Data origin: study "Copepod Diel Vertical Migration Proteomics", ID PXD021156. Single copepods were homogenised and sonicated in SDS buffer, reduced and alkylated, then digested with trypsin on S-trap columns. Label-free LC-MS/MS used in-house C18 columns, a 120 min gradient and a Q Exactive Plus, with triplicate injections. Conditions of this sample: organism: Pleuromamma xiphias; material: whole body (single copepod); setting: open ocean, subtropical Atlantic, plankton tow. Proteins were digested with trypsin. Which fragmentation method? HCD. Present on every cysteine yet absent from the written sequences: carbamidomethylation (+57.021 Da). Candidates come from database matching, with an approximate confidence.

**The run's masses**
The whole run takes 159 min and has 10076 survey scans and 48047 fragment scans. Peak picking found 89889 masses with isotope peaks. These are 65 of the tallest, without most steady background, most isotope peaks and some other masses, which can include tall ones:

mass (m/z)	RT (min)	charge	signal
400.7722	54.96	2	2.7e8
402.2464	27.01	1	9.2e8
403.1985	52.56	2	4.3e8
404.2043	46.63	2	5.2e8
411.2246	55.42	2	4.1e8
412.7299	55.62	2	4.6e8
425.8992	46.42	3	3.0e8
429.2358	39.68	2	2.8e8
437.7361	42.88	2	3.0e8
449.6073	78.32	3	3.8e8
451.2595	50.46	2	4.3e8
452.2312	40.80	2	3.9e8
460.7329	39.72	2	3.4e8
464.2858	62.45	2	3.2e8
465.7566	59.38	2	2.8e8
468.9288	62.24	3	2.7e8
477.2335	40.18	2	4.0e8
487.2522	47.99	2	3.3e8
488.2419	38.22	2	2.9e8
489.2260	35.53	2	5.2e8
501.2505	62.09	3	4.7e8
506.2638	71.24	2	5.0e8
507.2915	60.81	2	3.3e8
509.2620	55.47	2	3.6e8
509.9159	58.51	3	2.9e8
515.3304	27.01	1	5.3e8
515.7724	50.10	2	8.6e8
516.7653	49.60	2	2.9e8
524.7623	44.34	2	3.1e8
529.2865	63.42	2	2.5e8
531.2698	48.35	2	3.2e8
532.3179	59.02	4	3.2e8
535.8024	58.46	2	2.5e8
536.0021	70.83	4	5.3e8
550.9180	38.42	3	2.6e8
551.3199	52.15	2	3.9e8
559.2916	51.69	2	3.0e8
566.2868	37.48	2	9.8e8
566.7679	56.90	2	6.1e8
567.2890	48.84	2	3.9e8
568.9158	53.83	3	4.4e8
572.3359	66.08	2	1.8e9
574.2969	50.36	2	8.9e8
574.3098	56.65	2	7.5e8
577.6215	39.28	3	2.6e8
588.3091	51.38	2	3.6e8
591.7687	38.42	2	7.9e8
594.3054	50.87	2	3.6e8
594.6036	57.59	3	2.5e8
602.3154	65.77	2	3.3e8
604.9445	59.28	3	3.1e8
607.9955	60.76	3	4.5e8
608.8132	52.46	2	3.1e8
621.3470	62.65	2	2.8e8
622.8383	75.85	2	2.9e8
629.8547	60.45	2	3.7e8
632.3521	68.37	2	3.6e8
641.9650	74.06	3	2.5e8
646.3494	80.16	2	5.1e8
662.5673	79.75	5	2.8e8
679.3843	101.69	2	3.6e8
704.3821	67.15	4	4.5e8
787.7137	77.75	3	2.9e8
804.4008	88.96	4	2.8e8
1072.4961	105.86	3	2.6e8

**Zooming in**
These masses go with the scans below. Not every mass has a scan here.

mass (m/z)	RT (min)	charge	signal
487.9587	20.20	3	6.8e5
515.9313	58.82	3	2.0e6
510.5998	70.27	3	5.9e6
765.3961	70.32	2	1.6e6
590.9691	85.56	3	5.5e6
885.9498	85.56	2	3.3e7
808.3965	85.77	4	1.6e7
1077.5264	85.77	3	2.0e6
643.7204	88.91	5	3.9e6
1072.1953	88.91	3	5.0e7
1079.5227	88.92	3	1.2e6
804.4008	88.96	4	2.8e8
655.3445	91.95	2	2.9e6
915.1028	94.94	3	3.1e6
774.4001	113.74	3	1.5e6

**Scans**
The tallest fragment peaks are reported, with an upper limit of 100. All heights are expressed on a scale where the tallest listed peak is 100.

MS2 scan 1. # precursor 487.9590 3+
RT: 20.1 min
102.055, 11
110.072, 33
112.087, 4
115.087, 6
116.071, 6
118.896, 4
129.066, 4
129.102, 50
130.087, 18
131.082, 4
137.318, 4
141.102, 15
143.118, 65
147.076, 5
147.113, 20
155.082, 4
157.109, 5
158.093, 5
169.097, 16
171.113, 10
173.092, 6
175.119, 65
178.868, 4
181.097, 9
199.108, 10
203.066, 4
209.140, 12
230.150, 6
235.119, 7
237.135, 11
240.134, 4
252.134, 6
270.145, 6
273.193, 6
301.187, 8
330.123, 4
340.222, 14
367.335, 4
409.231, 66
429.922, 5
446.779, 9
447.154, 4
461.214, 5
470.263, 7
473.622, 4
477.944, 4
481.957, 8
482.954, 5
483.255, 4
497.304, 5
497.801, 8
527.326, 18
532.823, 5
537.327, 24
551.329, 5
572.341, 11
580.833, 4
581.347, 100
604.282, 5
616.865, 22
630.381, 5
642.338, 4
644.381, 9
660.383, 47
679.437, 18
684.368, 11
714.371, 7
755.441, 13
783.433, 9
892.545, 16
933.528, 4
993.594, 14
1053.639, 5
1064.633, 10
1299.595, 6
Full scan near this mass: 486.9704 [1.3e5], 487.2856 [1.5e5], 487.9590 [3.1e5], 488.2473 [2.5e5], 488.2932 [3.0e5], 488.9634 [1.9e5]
Peak annotations: imm. H at 110.072, imm. R-NH3 at 112.087, AP-CO internal at 141.102, AT-H2O internal at 155.082, y1-H2O at 157.109, y1-NH3 at 158.093, AP internal at 169.097, AT internal at 173.092, y1 at 175.119, b2 at 230.150, PH internal at 235.119, APA internal at 240.134, PAT-H2O internal at 252.134, PAT internal at 270.145, a3 at 273.193, b3 at 301.187, y5++ at 340.222, y3 at 409.231, y8++ at 446.779, p-H2O+++ at 481.957, PATGGV internal at 483.255, y9++ at 497.304, b11++ at 527.326, y10++ at 532.823, y4 at 537.327, y11-H2O++ at 572.341, y11++ at 581.347, y12++ at 616.865, b13++ at 644.381, y13++ at 660.383, y5 at 679.437, b8 at 684.368, a9 at 755.441, b9 at 783.433, y8 at 892.545, y9 at 993.594, b11 at 1053.639, y10 at 1064.633
Plausible peptides:
1) K[+14.0157]SAPATGGVK[+14.0157]KPHR, 0.90

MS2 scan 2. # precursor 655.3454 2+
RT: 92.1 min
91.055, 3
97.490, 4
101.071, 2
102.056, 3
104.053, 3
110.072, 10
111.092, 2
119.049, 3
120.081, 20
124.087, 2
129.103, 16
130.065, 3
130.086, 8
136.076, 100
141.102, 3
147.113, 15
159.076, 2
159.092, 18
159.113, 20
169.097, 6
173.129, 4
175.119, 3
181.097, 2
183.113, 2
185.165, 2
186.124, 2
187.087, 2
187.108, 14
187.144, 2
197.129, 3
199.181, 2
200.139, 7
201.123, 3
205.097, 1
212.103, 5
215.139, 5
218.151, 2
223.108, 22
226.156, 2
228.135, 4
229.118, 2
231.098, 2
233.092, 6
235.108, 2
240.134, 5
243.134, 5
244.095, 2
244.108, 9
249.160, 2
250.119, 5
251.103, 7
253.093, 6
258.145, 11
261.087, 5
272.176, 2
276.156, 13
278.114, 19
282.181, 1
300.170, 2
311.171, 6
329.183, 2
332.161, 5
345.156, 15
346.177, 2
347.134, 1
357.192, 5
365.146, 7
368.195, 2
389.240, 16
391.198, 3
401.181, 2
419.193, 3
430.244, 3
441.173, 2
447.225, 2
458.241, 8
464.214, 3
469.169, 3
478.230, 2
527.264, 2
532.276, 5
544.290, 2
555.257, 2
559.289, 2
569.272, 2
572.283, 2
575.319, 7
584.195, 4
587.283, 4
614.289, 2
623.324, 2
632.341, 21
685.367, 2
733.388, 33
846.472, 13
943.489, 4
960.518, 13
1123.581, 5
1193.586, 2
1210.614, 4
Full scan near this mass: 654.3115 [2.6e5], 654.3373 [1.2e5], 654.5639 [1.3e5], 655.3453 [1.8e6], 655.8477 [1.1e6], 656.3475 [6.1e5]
Peak annotations: imm. E at 102.056, y1-H2O at 129.103, y1-NH3 at 130.086, imm. Y at 136.076, y1 at 147.113, TG internal at 159.076, imm. W at 159.092, a2 at 159.113, b2-H2O at 169.097, b2 at 187.108, LT-CO internal at 187.144, LT-H2O internal at 197.129, NL-CO internal at 200.139, LT internal at 215.139, SY-CO internal at 223.108, NL internal at 228.135, SY-H2O internal at 233.092, LE internal at 243.134, GW internal at 244.108, YN-CO internal at 250.119, SY internal at 251.103, y2-H2O at 258.145, WL-CO internal at 272.176, y2 at 276.156, YN internal at 278.114, WL internal at 300.170, NLT-H2O internal at 311.171, NLT internal at 329.183, b3-H2O at 332.161, TGW internal at 345.156, SYN-H2O internal at 347.134, GWL internal at 357.192, SYN internal at 365.146, y3 at 389.240, YNL internal at 391.198, LTGW internal at 458.241, b4 at 464.214, SYNL internal at 478.230, b5-H2O at 559.289, y4 at 575.319, y5 at 632.341, y6 at 733.388, y7 at 846.472, y8-NH3 at 943.489, y8 at 960.518, y9 at 1123.581, y10-NH3 at 1193.586, y10 at 1210.614
Plausible peptides:
1) VSYNLTGWLEK, 0.50
2) VSYNITGWLEK, 0.50
The I/L forms fit the peaks equally well.

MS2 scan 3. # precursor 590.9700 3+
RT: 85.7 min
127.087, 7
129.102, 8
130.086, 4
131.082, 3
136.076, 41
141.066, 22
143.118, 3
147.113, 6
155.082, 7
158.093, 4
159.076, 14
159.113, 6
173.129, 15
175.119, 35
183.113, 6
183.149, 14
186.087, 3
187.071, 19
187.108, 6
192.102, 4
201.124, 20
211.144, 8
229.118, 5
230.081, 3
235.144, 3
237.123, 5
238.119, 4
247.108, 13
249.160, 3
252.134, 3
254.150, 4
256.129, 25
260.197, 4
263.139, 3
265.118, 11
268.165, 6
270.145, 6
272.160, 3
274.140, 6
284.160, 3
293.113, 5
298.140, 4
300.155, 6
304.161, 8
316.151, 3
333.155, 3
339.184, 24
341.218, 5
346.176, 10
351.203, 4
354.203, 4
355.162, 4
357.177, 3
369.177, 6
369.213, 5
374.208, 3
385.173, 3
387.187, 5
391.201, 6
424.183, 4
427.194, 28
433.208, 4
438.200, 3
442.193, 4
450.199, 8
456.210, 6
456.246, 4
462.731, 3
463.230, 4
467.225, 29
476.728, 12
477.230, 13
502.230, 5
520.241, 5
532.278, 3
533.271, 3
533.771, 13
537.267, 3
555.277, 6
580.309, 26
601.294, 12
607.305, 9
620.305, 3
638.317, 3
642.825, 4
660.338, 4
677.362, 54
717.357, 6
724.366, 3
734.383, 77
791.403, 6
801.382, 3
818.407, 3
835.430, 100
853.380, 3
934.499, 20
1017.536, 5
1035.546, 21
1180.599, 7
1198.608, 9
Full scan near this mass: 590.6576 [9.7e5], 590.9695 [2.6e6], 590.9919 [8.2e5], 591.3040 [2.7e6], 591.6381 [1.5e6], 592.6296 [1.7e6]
Peak annotations: GP-CO internal at 127.087, imm. Y at 136.076, GP internal at 155.082, y1-NH3 at 158.093, a2 at 159.076, SV-CO internal at 159.113, IS-CO internal at 173.129, y1 at 175.119, IS-H2O internal at 183.113, PL-CO internal at 183.149, b2 at 187.071, SV internal at 187.108, IS internal at 201.124, PL internal at 211.144, DI internal at 229.118, VY-CO internal at 235.144, YT-CO internal at 237.123, TGP-H2O internal at 238.119, YT-H2O internal at 247.108, TGP internal at 256.129, VY internal at 263.139, YT internal at 265.118, GPL internal at 268.165, a3 at 272.160, SSV internal at 274.140, YE internal at 293.113, DIS-H2O internal at 298.140, b3 at 300.155, y2 at 304.161, DIS internal at 316.151, y5++ at 339.184, b4-H2O at 369.177, TGPL internal at 369.213, PLY internal at 374.208, b4 at 387.187, y3-NH3 at 450.199, b5-H2O at 456.210, y3 at 467.225, b6-H2O at 555.277, y4 at 580.309, y5-NH3 at 660.338, y5 at 677.362, y6-NH3 at 717.357, y6 at 734.383, y7-NH3 at 818.407, y7 at 835.430, y8 at 934.499, y9-H2O at 1017.536, y9 at 1035.546, y10-H2O at 1180.599, y10 at 1198.608
Plausible peptides:
1) ADISSVYTVTGPLYER, 0.99

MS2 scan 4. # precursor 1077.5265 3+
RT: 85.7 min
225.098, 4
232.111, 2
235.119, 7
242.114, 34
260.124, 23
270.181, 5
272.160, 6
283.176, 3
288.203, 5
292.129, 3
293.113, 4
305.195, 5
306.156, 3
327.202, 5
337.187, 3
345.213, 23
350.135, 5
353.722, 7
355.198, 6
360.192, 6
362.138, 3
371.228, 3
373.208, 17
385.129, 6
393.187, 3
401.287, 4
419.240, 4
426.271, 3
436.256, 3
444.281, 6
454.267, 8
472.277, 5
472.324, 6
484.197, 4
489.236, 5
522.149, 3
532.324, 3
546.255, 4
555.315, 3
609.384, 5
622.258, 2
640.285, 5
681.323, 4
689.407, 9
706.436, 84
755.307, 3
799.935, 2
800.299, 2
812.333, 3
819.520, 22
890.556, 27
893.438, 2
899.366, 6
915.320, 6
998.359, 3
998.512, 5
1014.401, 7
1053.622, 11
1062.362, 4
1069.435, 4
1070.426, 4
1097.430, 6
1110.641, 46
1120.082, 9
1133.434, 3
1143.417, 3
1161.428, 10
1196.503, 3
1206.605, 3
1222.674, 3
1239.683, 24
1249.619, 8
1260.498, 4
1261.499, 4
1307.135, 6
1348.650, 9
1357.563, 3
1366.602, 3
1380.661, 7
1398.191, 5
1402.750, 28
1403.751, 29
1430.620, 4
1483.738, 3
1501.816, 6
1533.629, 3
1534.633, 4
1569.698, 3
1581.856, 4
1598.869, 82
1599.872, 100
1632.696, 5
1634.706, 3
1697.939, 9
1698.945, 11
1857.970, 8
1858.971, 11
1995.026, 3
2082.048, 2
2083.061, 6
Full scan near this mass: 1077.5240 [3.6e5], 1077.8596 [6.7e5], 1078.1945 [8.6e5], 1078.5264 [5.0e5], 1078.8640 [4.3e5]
Peak annotations: SH internal at 225.098, PH internal at 235.119, b3-H2O at 242.114, b3 at 260.124, GLV internal at 270.181, TGL internal at 272.160, y2 at 288.203, GYA internal at 292.129, YE internal at 293.113, y5++ at 305.195, PHA internal at 306.156, a4 at 345.213, YEG internal at 350.135, y6++ at 353.722, b4-H2O at 355.198, PVY internal at 360.192, TGLV internal at 371.228, b4 at 373.208, y3 at 401.287, ALPH internal at 419.240, a5 at 444.281, b5-H2O at 454.267, b5 at 472.277, y4 at 472.324, PVYE internal at 489.236, PHAIL internal at 532.324, PVYEG internal at 546.255, y5 at 609.384, y6-NH3 at 689.407, y6 at 706.436, y14++ at 799.935, y7 at 819.520, y8 at 890.556, y9 at 1053.622, y10 at 1110.641, y11 at 1239.683, y12 at 1402.750, y12 13C at 1403.751, y13 at 1501.816, b15 at 1533.629, b15 13C at 1534.633, y14-NH3 at 1581.856, y14 at 1598.869, y14 13C at 1599.872, b16 at 1632.696, y15 at 1697.939, y15 13C at 1698.945
Plausible peptides:
1) TTGLVCDSGDGVSHM[+15.9949]VPVYEGYALPHAILR, 0.95

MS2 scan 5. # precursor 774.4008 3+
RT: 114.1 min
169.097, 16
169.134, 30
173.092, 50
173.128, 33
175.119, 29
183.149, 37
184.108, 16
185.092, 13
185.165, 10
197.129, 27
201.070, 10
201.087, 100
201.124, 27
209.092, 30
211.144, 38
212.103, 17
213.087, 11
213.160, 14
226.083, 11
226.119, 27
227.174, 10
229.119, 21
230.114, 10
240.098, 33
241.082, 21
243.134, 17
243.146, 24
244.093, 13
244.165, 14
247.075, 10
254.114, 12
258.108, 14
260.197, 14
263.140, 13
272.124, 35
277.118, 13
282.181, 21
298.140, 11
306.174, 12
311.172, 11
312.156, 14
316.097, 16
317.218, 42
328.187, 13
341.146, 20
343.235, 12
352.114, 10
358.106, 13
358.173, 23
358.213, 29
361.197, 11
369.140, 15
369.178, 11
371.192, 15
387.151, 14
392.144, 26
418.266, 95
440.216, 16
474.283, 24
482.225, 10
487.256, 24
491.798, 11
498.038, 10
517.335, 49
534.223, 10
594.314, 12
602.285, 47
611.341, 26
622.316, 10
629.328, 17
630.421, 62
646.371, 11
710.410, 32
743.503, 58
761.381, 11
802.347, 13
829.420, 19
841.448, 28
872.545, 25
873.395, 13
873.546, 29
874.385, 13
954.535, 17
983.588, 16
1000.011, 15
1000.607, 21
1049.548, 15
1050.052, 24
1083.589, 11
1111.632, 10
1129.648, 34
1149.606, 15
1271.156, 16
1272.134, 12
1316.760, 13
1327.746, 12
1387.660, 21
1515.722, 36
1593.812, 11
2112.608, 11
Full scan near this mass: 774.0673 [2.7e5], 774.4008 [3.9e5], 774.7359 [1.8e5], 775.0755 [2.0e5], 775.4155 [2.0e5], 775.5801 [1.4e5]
Peak annotations: a2 at 173.092, b2 at 201.087, y4-NH3++ at 201.124, b3-H2O at 254.114, y2 at 260.197, b3 at 272.124, EAP internal at 298.140, y3 at 317.218, EQE-H2O internal at 369.140, b4 at 369.178, QEI internal at 371.192, EQE internal at 387.151, y4 at 418.266, y9-H2O++ at 491.798, y5 at 517.335, y6 at 630.421, y7 at 743.503, y8 at 872.545, y9 at 1000.607, y10-H2O at 1111.632, y10 at 1129.648
Plausible peptides:
1) AEAPDFVEM[+15.9949]SVEQEILVTGIK, 0.90

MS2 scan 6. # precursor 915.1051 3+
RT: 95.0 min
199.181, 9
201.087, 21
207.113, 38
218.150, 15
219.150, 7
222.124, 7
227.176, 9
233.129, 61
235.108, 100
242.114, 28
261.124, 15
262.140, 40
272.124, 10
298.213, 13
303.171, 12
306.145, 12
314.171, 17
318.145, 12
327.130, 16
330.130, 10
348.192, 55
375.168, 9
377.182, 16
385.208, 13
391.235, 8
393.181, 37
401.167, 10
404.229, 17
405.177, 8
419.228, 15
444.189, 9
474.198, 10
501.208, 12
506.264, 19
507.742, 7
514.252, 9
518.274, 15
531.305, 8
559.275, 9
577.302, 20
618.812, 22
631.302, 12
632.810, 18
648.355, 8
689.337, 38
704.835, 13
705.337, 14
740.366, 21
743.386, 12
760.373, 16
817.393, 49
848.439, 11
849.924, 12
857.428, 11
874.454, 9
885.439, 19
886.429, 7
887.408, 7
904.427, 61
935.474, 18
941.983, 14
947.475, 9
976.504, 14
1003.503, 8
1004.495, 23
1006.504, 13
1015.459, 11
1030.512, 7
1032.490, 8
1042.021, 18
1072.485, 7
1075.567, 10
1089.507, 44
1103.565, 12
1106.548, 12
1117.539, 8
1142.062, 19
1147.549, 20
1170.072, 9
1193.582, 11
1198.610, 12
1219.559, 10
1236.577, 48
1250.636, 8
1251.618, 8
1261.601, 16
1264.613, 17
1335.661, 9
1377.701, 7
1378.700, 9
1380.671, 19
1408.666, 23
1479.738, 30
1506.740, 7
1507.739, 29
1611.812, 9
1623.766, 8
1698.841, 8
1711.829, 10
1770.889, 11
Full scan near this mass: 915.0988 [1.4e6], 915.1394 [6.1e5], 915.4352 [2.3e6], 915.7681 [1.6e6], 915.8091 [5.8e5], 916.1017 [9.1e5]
Peak annotations: y2 at 218.150, b3 at 318.145, b4 at 375.168, y3 at 404.229, y10-H2O++ at 507.742, y4 at 518.274, y6 at 689.337, y7 at 760.373, y8 at 817.393, y9-NH3 at 887.408, y9 at 904.427, y10-NH3 at 1015.459, y10 at 1032.490, y11-NH3 at 1072.485, y11 at 1089.507, b15 at 1711.829
Plausible peptides:
1) GPYGQLFRPDNFVYGQSGAGNNWAK, 0.90

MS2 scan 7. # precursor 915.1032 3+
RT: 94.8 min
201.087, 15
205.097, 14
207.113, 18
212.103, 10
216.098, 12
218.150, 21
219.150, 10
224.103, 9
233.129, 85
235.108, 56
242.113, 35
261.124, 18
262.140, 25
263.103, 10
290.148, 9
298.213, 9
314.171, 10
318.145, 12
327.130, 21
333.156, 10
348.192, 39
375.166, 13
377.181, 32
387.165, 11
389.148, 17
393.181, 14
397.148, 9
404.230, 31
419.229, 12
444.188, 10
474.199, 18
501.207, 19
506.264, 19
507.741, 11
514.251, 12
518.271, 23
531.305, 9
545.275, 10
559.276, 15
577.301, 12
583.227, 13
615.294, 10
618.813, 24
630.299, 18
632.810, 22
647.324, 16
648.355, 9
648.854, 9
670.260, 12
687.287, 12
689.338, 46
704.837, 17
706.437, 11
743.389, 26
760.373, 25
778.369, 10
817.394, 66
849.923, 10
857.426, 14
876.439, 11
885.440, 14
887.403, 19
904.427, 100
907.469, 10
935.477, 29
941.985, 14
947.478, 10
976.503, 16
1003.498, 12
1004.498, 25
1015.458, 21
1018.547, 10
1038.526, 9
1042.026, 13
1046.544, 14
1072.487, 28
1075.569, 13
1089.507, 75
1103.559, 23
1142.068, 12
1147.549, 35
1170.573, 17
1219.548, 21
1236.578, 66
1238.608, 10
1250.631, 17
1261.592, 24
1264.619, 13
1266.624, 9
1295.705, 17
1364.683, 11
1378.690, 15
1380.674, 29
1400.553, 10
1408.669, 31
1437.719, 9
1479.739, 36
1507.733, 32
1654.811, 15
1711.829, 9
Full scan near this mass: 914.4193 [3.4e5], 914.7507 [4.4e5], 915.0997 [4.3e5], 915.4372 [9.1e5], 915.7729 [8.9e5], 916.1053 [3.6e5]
The same precursor as scan 6 and at about the same time. The peaks in common include scan 6's y2, y3, y4, y6, y7, y8, y9 and y11.
Peak annotations: SGA internal at 216.098, y2 at 218.150, a3 at 290.148, b3 at 318.145, PDN internal at 327.130, b4 at 375.166, y3 at 404.230, PDNF internal at 474.199, y10-H2O++ at 507.741, y4 at 518.271, y5-NH3 at 615.294, y6 at 689.338, y7 at 760.373, y8 at 817.394, y9-NH3 at 887.403, y9 at 904.427, y10-NH3 at 1015.458, y11-NH3 at 1072.487, y11 at 1089.507, b14 at 1654.811, b15 at 1711.829
Plausible peptides:
1) GPYGQLFRPDNFVYGQSGAGNNWAK, 0.90

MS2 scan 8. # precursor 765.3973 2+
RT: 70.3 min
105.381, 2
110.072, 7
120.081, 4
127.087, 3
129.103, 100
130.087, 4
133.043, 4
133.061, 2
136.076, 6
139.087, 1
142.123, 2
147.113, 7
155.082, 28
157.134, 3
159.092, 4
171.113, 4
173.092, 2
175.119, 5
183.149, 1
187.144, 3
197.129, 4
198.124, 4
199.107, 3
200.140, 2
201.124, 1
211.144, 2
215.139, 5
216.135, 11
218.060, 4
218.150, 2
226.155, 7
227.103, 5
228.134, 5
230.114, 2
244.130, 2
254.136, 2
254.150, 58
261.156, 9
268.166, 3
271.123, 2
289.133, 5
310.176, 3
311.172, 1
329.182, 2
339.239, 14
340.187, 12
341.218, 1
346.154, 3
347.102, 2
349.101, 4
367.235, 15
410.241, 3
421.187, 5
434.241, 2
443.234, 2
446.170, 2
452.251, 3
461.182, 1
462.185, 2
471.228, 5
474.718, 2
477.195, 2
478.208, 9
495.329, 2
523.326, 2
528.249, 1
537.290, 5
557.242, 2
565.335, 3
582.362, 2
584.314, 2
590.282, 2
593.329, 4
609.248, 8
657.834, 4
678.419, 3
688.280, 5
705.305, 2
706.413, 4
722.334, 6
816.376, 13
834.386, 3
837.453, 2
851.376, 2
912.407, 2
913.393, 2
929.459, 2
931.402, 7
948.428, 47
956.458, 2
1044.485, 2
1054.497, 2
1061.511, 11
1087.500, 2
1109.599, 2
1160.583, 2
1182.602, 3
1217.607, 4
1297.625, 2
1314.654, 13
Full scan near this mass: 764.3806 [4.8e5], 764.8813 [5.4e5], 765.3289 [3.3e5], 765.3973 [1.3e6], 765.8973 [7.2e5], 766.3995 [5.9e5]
Peak annotations: imm. C(cam) at 133.043, y1 at 133.061, b2-H2O at 198.124, b2-NH3 at 199.107, b2 at 216.135, y2-NH3 at 244.130, PGV internal at 254.150, y2 at 261.156, LPE internal at 340.187, GCK internal at 346.154, MGC internal at 349.101, PGVL internal at 367.235, y3 at 421.187, b5-NH3 at 452.251, y4-NH3 at 461.182, LMGC internal at 462.185, PELM internal at 471.228, y8++ at 474.718, MGCK internal at 477.195, y4 at 478.208, PELMG internal at 528.249, b6-NH3 at 565.335, b6 at 582.362, PGVLPE internal at 593.329, y5 at 609.248, y12++ at 657.834, PELMGC internal at 688.280, y6-NH3 at 705.305, y6 at 722.334, y7 at 851.376, y8-NH3 at 931.402, y8 at 948.428, y9-NH3 at 1044.485, y9 at 1061.511, b11 at 1109.599, y10 at 1160.583, y11 at 1217.607, y12-NH3 at 1297.625, y12 at 1314.654
Plausible peptides:
1) SKPGVLPELMGCKN, 0.98

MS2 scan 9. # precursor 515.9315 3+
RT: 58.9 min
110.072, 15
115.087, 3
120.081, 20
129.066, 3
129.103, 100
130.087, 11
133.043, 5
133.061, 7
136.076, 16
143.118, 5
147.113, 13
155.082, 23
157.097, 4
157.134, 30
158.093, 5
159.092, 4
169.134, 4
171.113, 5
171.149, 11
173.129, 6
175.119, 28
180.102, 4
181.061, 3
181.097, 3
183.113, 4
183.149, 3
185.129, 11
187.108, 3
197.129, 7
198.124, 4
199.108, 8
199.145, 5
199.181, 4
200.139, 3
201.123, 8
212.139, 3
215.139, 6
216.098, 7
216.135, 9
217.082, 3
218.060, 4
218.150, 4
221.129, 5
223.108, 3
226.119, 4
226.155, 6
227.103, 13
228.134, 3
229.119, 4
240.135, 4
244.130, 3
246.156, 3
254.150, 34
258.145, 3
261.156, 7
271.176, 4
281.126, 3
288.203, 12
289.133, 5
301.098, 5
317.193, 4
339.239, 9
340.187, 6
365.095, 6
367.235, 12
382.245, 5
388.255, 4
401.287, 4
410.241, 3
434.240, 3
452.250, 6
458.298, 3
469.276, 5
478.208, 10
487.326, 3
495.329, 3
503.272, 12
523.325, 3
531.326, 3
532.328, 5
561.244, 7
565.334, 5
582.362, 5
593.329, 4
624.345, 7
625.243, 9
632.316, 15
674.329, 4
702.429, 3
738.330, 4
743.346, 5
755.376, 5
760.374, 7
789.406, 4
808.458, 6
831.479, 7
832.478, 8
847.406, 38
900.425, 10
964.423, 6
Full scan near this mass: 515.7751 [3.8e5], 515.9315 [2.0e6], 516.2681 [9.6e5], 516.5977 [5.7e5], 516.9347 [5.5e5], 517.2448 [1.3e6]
Compared with scan 8, this peptide measures about 15.99 Da heavier. The peaks in common include scan 8's b2, b6, y1, y2 and y4. Moved by the same mass: scan 8's y5 to 625.243, y6 to 738.330, y8 to 964.423.
Peak annotations: imm. C(cam) at 133.043, y1 at 133.061, b3++ at 157.097, b2-H2O at 198.124, b2-NH3 at 199.108, b2 at 216.135, y2-NH3 at 244.130, y2 at 261.156, b5-NH3 at 452.250, b5 at 469.276, y4 at 478.208, y5-CH4SO at 561.244, b6-NH3 at 565.334, b6 at 582.362, y5 at 625.243, y6-CH4SO at 674.329, y6 at 738.330, b8 at 808.458, y8-CH4SO at 900.425, y8 at 964.423
Plausible peptides:
1) SKPGVLPELM[+15.9949]GCKN, 0.90

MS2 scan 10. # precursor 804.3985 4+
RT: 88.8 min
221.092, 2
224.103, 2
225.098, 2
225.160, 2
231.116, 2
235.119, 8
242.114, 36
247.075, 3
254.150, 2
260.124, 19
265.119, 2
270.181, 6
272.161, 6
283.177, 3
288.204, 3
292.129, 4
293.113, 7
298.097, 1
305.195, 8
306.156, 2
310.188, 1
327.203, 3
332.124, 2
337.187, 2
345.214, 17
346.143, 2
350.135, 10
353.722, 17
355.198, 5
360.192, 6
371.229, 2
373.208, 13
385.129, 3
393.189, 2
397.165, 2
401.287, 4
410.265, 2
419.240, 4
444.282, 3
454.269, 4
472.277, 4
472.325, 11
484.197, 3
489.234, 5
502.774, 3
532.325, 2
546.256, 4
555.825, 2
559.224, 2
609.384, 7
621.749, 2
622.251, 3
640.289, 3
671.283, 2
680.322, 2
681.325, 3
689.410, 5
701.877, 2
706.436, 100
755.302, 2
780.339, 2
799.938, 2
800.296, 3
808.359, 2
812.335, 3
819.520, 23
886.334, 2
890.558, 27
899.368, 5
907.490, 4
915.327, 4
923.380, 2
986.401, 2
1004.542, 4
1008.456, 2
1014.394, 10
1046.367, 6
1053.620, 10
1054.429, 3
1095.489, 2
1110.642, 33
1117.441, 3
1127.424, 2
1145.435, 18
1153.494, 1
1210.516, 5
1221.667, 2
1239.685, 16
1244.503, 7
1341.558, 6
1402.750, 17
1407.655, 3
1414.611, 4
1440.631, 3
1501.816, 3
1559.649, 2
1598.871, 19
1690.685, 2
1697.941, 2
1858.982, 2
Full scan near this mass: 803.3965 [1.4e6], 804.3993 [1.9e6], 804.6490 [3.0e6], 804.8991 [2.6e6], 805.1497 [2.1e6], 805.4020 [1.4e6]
Against scan 4, this peptide measures about 15.99 Da lighter. The peaks in common include that scan's y9, y10, y11, y12, y13, y14, y14++ and y15.
Peak annotations: GY internal at 221.092, SH internal at 225.098, MV internal at 231.116, PH internal at 235.119, b3-H2O at 242.114, TGL-H2O internal at 254.150, b3 at 260.124, YE-CO internal at 265.119, GLV internal at 270.181, TGL internal at 272.161, y2 at 288.204, GYA internal at 292.129, YE internal at 293.113, y5++ at 305.195, PHA internal at 306.156, YEG-H2O internal at 332.124, a4 at 345.214, YEG internal at 350.135, y6++ at 353.722, b4-H2O at 355.198, PVY internal at 360.192, TGLV internal at 371.229, b4 at 373.208, y3 at 401.287, y7++ at 410.265, ALPH internal at 419.240, a5 at 444.282, b5-H2O at 454.269, b5 at 472.277, y4 at 472.325, PVYE internal at 489.234, PHAIL internal at 532.325, PVYEG internal at 546.256, y10++ at 555.825, y5 at 609.384, y6-NH3 at 689.410, y12++ at 701.877, y6 at 706.436, y14++ at 799.938, y7 at 819.520, y8 at 890.558, y9 at 1053.620, y10 at 1110.642, y11-H2O at 1221.667, y11 at 1239.685, y12 at 1402.750, b27++ at 1407.655, y13 at 1501.816, y14 at 1598.871, y15 at 1697.941
Plausible peptides:
1) TTGLVCDSGDGVSHMVPVYEGYALPHAILR, 0.99

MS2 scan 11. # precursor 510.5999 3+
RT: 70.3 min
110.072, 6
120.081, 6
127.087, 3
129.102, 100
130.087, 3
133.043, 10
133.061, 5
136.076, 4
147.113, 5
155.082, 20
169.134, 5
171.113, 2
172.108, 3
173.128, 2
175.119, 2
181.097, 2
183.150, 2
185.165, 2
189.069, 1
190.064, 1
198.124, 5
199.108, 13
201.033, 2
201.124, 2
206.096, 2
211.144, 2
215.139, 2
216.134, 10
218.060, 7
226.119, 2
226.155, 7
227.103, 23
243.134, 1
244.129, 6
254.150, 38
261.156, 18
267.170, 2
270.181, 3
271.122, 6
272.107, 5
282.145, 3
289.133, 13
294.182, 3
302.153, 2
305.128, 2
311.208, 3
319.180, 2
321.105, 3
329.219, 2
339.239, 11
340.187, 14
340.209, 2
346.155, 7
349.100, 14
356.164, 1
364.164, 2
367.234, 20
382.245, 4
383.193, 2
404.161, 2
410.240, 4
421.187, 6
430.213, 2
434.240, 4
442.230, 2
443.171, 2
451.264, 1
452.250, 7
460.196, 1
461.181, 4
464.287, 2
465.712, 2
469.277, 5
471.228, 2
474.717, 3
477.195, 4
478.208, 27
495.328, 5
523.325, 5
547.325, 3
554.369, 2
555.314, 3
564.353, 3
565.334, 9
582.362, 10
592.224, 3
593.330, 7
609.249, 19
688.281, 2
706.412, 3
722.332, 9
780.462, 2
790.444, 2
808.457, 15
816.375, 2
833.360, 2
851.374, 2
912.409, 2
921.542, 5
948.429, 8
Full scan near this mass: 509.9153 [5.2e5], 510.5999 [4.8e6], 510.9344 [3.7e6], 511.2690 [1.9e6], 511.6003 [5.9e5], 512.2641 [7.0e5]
The same neutral mass as scan 8, in a different charge state and at about the same time. Shared peaks include that scan's y2, y3, y4, y5, y6, y7, y8 and y8++.
Peak annotations: imm. C(cam) at 133.043, y1 at 133.061, b2-H2O at 198.124, b2-NH3 at 199.108, b2 at 216.134, y2-NH3 at 244.129, PGV internal at 254.150, y2 at 261.156, GVL internal at 270.181, LMG internal at 302.153, y5++ at 305.128, LPE internal at 340.187, b7++ at 340.209, GCK internal at 346.155, MGC internal at 349.100, PGVL internal at 367.234, KPGV internal at 382.245, y3-NH3 at 404.161, y3 at 421.187, b5-H2O at 451.264, b5-NH3 at 452.250, y4-H2O at 460.196, y4-NH3 at 461.181, PGVLP internal at 464.287, y8-H2O++ at 465.712, b5 at 469.277, PELM internal at 471.228, y8++ at 474.717, MGCK internal at 477.195, y4 at 478.208, a6 at 554.369, b6-H2O at 564.353, b6-NH3 at 565.334, b6 at 582.362, y5-NH3 at 592.224, PGVLPE internal at 593.330, y5 at 609.249, PELMGC internal at 688.281, y6 at 722.332, a8 at 780.462, b8-H2O at 790.444, b8 at 808.457, y7-H2O at 833.360, y7 at 851.374, b9 at 921.542, y8 at 948.429
Plausible peptides:
1) SKPGVLPELMGCKN, 0.98

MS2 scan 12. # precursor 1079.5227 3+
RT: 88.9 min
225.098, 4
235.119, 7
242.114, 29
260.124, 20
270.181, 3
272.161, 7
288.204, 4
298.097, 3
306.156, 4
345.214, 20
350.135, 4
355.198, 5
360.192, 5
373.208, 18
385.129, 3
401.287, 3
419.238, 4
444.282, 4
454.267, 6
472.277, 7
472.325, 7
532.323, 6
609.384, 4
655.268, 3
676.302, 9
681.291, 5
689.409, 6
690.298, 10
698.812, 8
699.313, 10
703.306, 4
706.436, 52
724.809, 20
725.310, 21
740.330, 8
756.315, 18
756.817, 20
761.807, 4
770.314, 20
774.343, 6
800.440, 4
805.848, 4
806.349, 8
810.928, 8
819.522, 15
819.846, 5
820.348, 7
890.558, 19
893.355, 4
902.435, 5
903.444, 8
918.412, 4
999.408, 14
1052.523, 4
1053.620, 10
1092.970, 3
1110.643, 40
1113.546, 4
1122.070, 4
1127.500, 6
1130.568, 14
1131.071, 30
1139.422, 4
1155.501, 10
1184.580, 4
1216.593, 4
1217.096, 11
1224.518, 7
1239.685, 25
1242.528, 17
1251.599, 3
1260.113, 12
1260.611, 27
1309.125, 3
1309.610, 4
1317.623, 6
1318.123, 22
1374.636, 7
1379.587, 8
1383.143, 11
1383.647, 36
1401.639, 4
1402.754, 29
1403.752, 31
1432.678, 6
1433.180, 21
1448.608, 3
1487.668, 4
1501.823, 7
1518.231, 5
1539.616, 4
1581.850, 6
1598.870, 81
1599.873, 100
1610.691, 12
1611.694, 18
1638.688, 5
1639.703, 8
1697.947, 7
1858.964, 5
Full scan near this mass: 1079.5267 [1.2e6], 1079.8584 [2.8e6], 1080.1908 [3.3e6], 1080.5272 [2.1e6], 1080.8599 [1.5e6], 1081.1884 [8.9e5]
Compared with scan 10, the neutral mass is about 21.98 Da heavier. Recurring here: scan 10's y8, y9, y10, y11, y12, y13, y14 and y15.
Peak annotations: b3-H2O at 242.114, b3 at 260.124, GLV internal at 270.181, TGL internal at 272.161, y2 at 288.204, PHA internal at 306.156, a4 at 345.214, YEG internal at 350.135, b4-H2O at 355.198, PVY internal at 360.192, b4 at 373.208, y3 at 401.287, ALPH internal at 419.238, a5 at 444.282, b5-H2O at 454.267, b5 at 472.277, y4 at 472.325, PHAIL internal at 532.323, y5 at 609.384, y6-NH3 at 689.409, y6 at 706.436, b15++ at 770.314, y7 at 819.522, b16++ at 819.846, b16++ 13C at 820.348, y8 at 890.558, y9 at 1053.620, y10 at 1110.643, y11 at 1239.685, y25-NH3++ at 1374.636, y12 at 1402.754, y12 13C at 1403.752, y26++ at 1432.678, y13 at 1501.823, b15 at 1539.616, y14-NH3 at 1581.850, y14 at 1598.870, y14 13C at 1599.873, a16 at 1610.691, a16 13C at 1611.694, b16 at 1638.688, b16 13C at 1639.703, y15 at 1697.947
Plausible peptides:
1) TTGLVCDSGDGVSHMVPVYEGYALPHAILR with a sodium ion in place of a proton (+21.982 Da); the site is not settled, 0.90

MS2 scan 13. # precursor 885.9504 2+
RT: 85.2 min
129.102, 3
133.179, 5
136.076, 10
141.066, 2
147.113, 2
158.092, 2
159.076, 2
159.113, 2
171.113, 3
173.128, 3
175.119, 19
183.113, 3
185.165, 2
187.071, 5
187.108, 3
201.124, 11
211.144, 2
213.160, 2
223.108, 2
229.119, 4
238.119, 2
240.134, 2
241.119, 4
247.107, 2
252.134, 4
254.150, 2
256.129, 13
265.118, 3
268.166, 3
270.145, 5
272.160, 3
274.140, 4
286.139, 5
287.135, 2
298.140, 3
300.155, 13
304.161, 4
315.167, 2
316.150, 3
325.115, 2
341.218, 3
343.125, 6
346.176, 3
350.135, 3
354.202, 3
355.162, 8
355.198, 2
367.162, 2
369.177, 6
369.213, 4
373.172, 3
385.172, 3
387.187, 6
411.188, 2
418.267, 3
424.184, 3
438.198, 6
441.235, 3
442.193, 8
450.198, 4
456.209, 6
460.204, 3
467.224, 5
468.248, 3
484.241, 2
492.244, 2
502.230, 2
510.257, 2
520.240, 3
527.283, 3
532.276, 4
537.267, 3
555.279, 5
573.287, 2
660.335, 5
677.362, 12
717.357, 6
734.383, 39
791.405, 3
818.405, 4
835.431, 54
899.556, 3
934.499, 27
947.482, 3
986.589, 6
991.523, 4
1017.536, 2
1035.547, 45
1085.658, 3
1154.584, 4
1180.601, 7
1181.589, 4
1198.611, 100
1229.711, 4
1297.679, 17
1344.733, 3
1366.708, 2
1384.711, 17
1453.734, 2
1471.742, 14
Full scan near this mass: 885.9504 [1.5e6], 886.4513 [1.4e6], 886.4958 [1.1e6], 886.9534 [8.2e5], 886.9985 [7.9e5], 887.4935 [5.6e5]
Same neutral mass as scan 3, at another charge. The peaks in common include that scan's y2, y3, y5, y6, y7, y8, y9 and y10.
Peak annotations: imm. Y at 136.076, y1-NH3 at 158.092, a2 at 159.076, SV-CO internal at 159.113, IS-CO internal at 173.128, y1 at 175.119, IS-H2O internal at 183.113, b2 at 187.071, SV internal at 187.108, IS internal at 201.124, PL internal at 211.144, DI internal at 229.119, TGP-H2O internal at 238.119, YT-H2O internal at 247.107, TGP internal at 256.129, YT internal at 265.118, GPL internal at 268.166, a3 at 272.160, SSV internal at 274.140, y2-NH3 at 287.135, DIS-H2O internal at 298.140, b3 at 300.155, y2 at 304.161, DIS internal at 316.150, VTGP internal at 355.198, b4-H2O at 369.177, TGPL internal at 369.213, b4 at 387.187, y3-NH3 at 450.198, b5-H2O at 456.209, y3 at 467.224, b6-H2O at 555.279, b6 at 573.287, y5-NH3 at 660.335, y5 at 677.362, y6-NH3 at 717.357, y6 at 734.383, y7-NH3 at 818.405, y7 at 835.431, y8 at 934.499, y9-H2O at 1017.536, y9 at 1035.547, y10-H2O at 1180.601, y10-NH3 at 1181.589, y10 at 1198.611, y11 at 1297.679, y12-H2O at 1366.708, y12 at 1384.711, y13-H2O at 1453.734, y13 at 1471.742
Plausible peptides:
1) ADISSVYTVTGPLYER, 0.99

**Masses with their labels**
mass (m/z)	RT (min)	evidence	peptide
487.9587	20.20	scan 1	K[+14.0157]SAPATGGVK[+14.0157]KPHR
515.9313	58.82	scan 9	SKPGVLPELM[+15.9949]GCKN
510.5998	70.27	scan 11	SKPGVLPELMGCKN
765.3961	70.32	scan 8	SKPGVLPELMGCKN
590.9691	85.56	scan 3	ADISSVYTVTGPLYER
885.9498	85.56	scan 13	ADISSVYTVTGPLYER
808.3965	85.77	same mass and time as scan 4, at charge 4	TTGLVCDSGDGVSHM[+15.9949]VPVYEGYALPHAILR
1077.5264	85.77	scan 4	TTGLVCDSGDGVSHM[+15.9949]VPVYEGYALPHAILR
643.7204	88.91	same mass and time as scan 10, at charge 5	TTGLVCDSGDGVSHMVPVYEGYALPHAILR
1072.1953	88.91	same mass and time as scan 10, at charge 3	TTGLVCDSGDGVSHMVPVYEGYALPHAILR
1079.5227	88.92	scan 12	TTGLVCDSGDGVSHMVPVYEGYALPHAILR with a sodium ion in place of a proton (+21.982 Da) (unlocalised)
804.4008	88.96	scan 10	TTGLVCDSGDGVSHMVPVYEGYALPHAILR
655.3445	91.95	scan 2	VSYNLTGWLEK (I or L uncertain)
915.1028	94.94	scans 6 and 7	GPYGQLFRPDNFVYGQSGAGNNWAK
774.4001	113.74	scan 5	AEAPDFVEM[+15.9949]SVEQEILVTGIK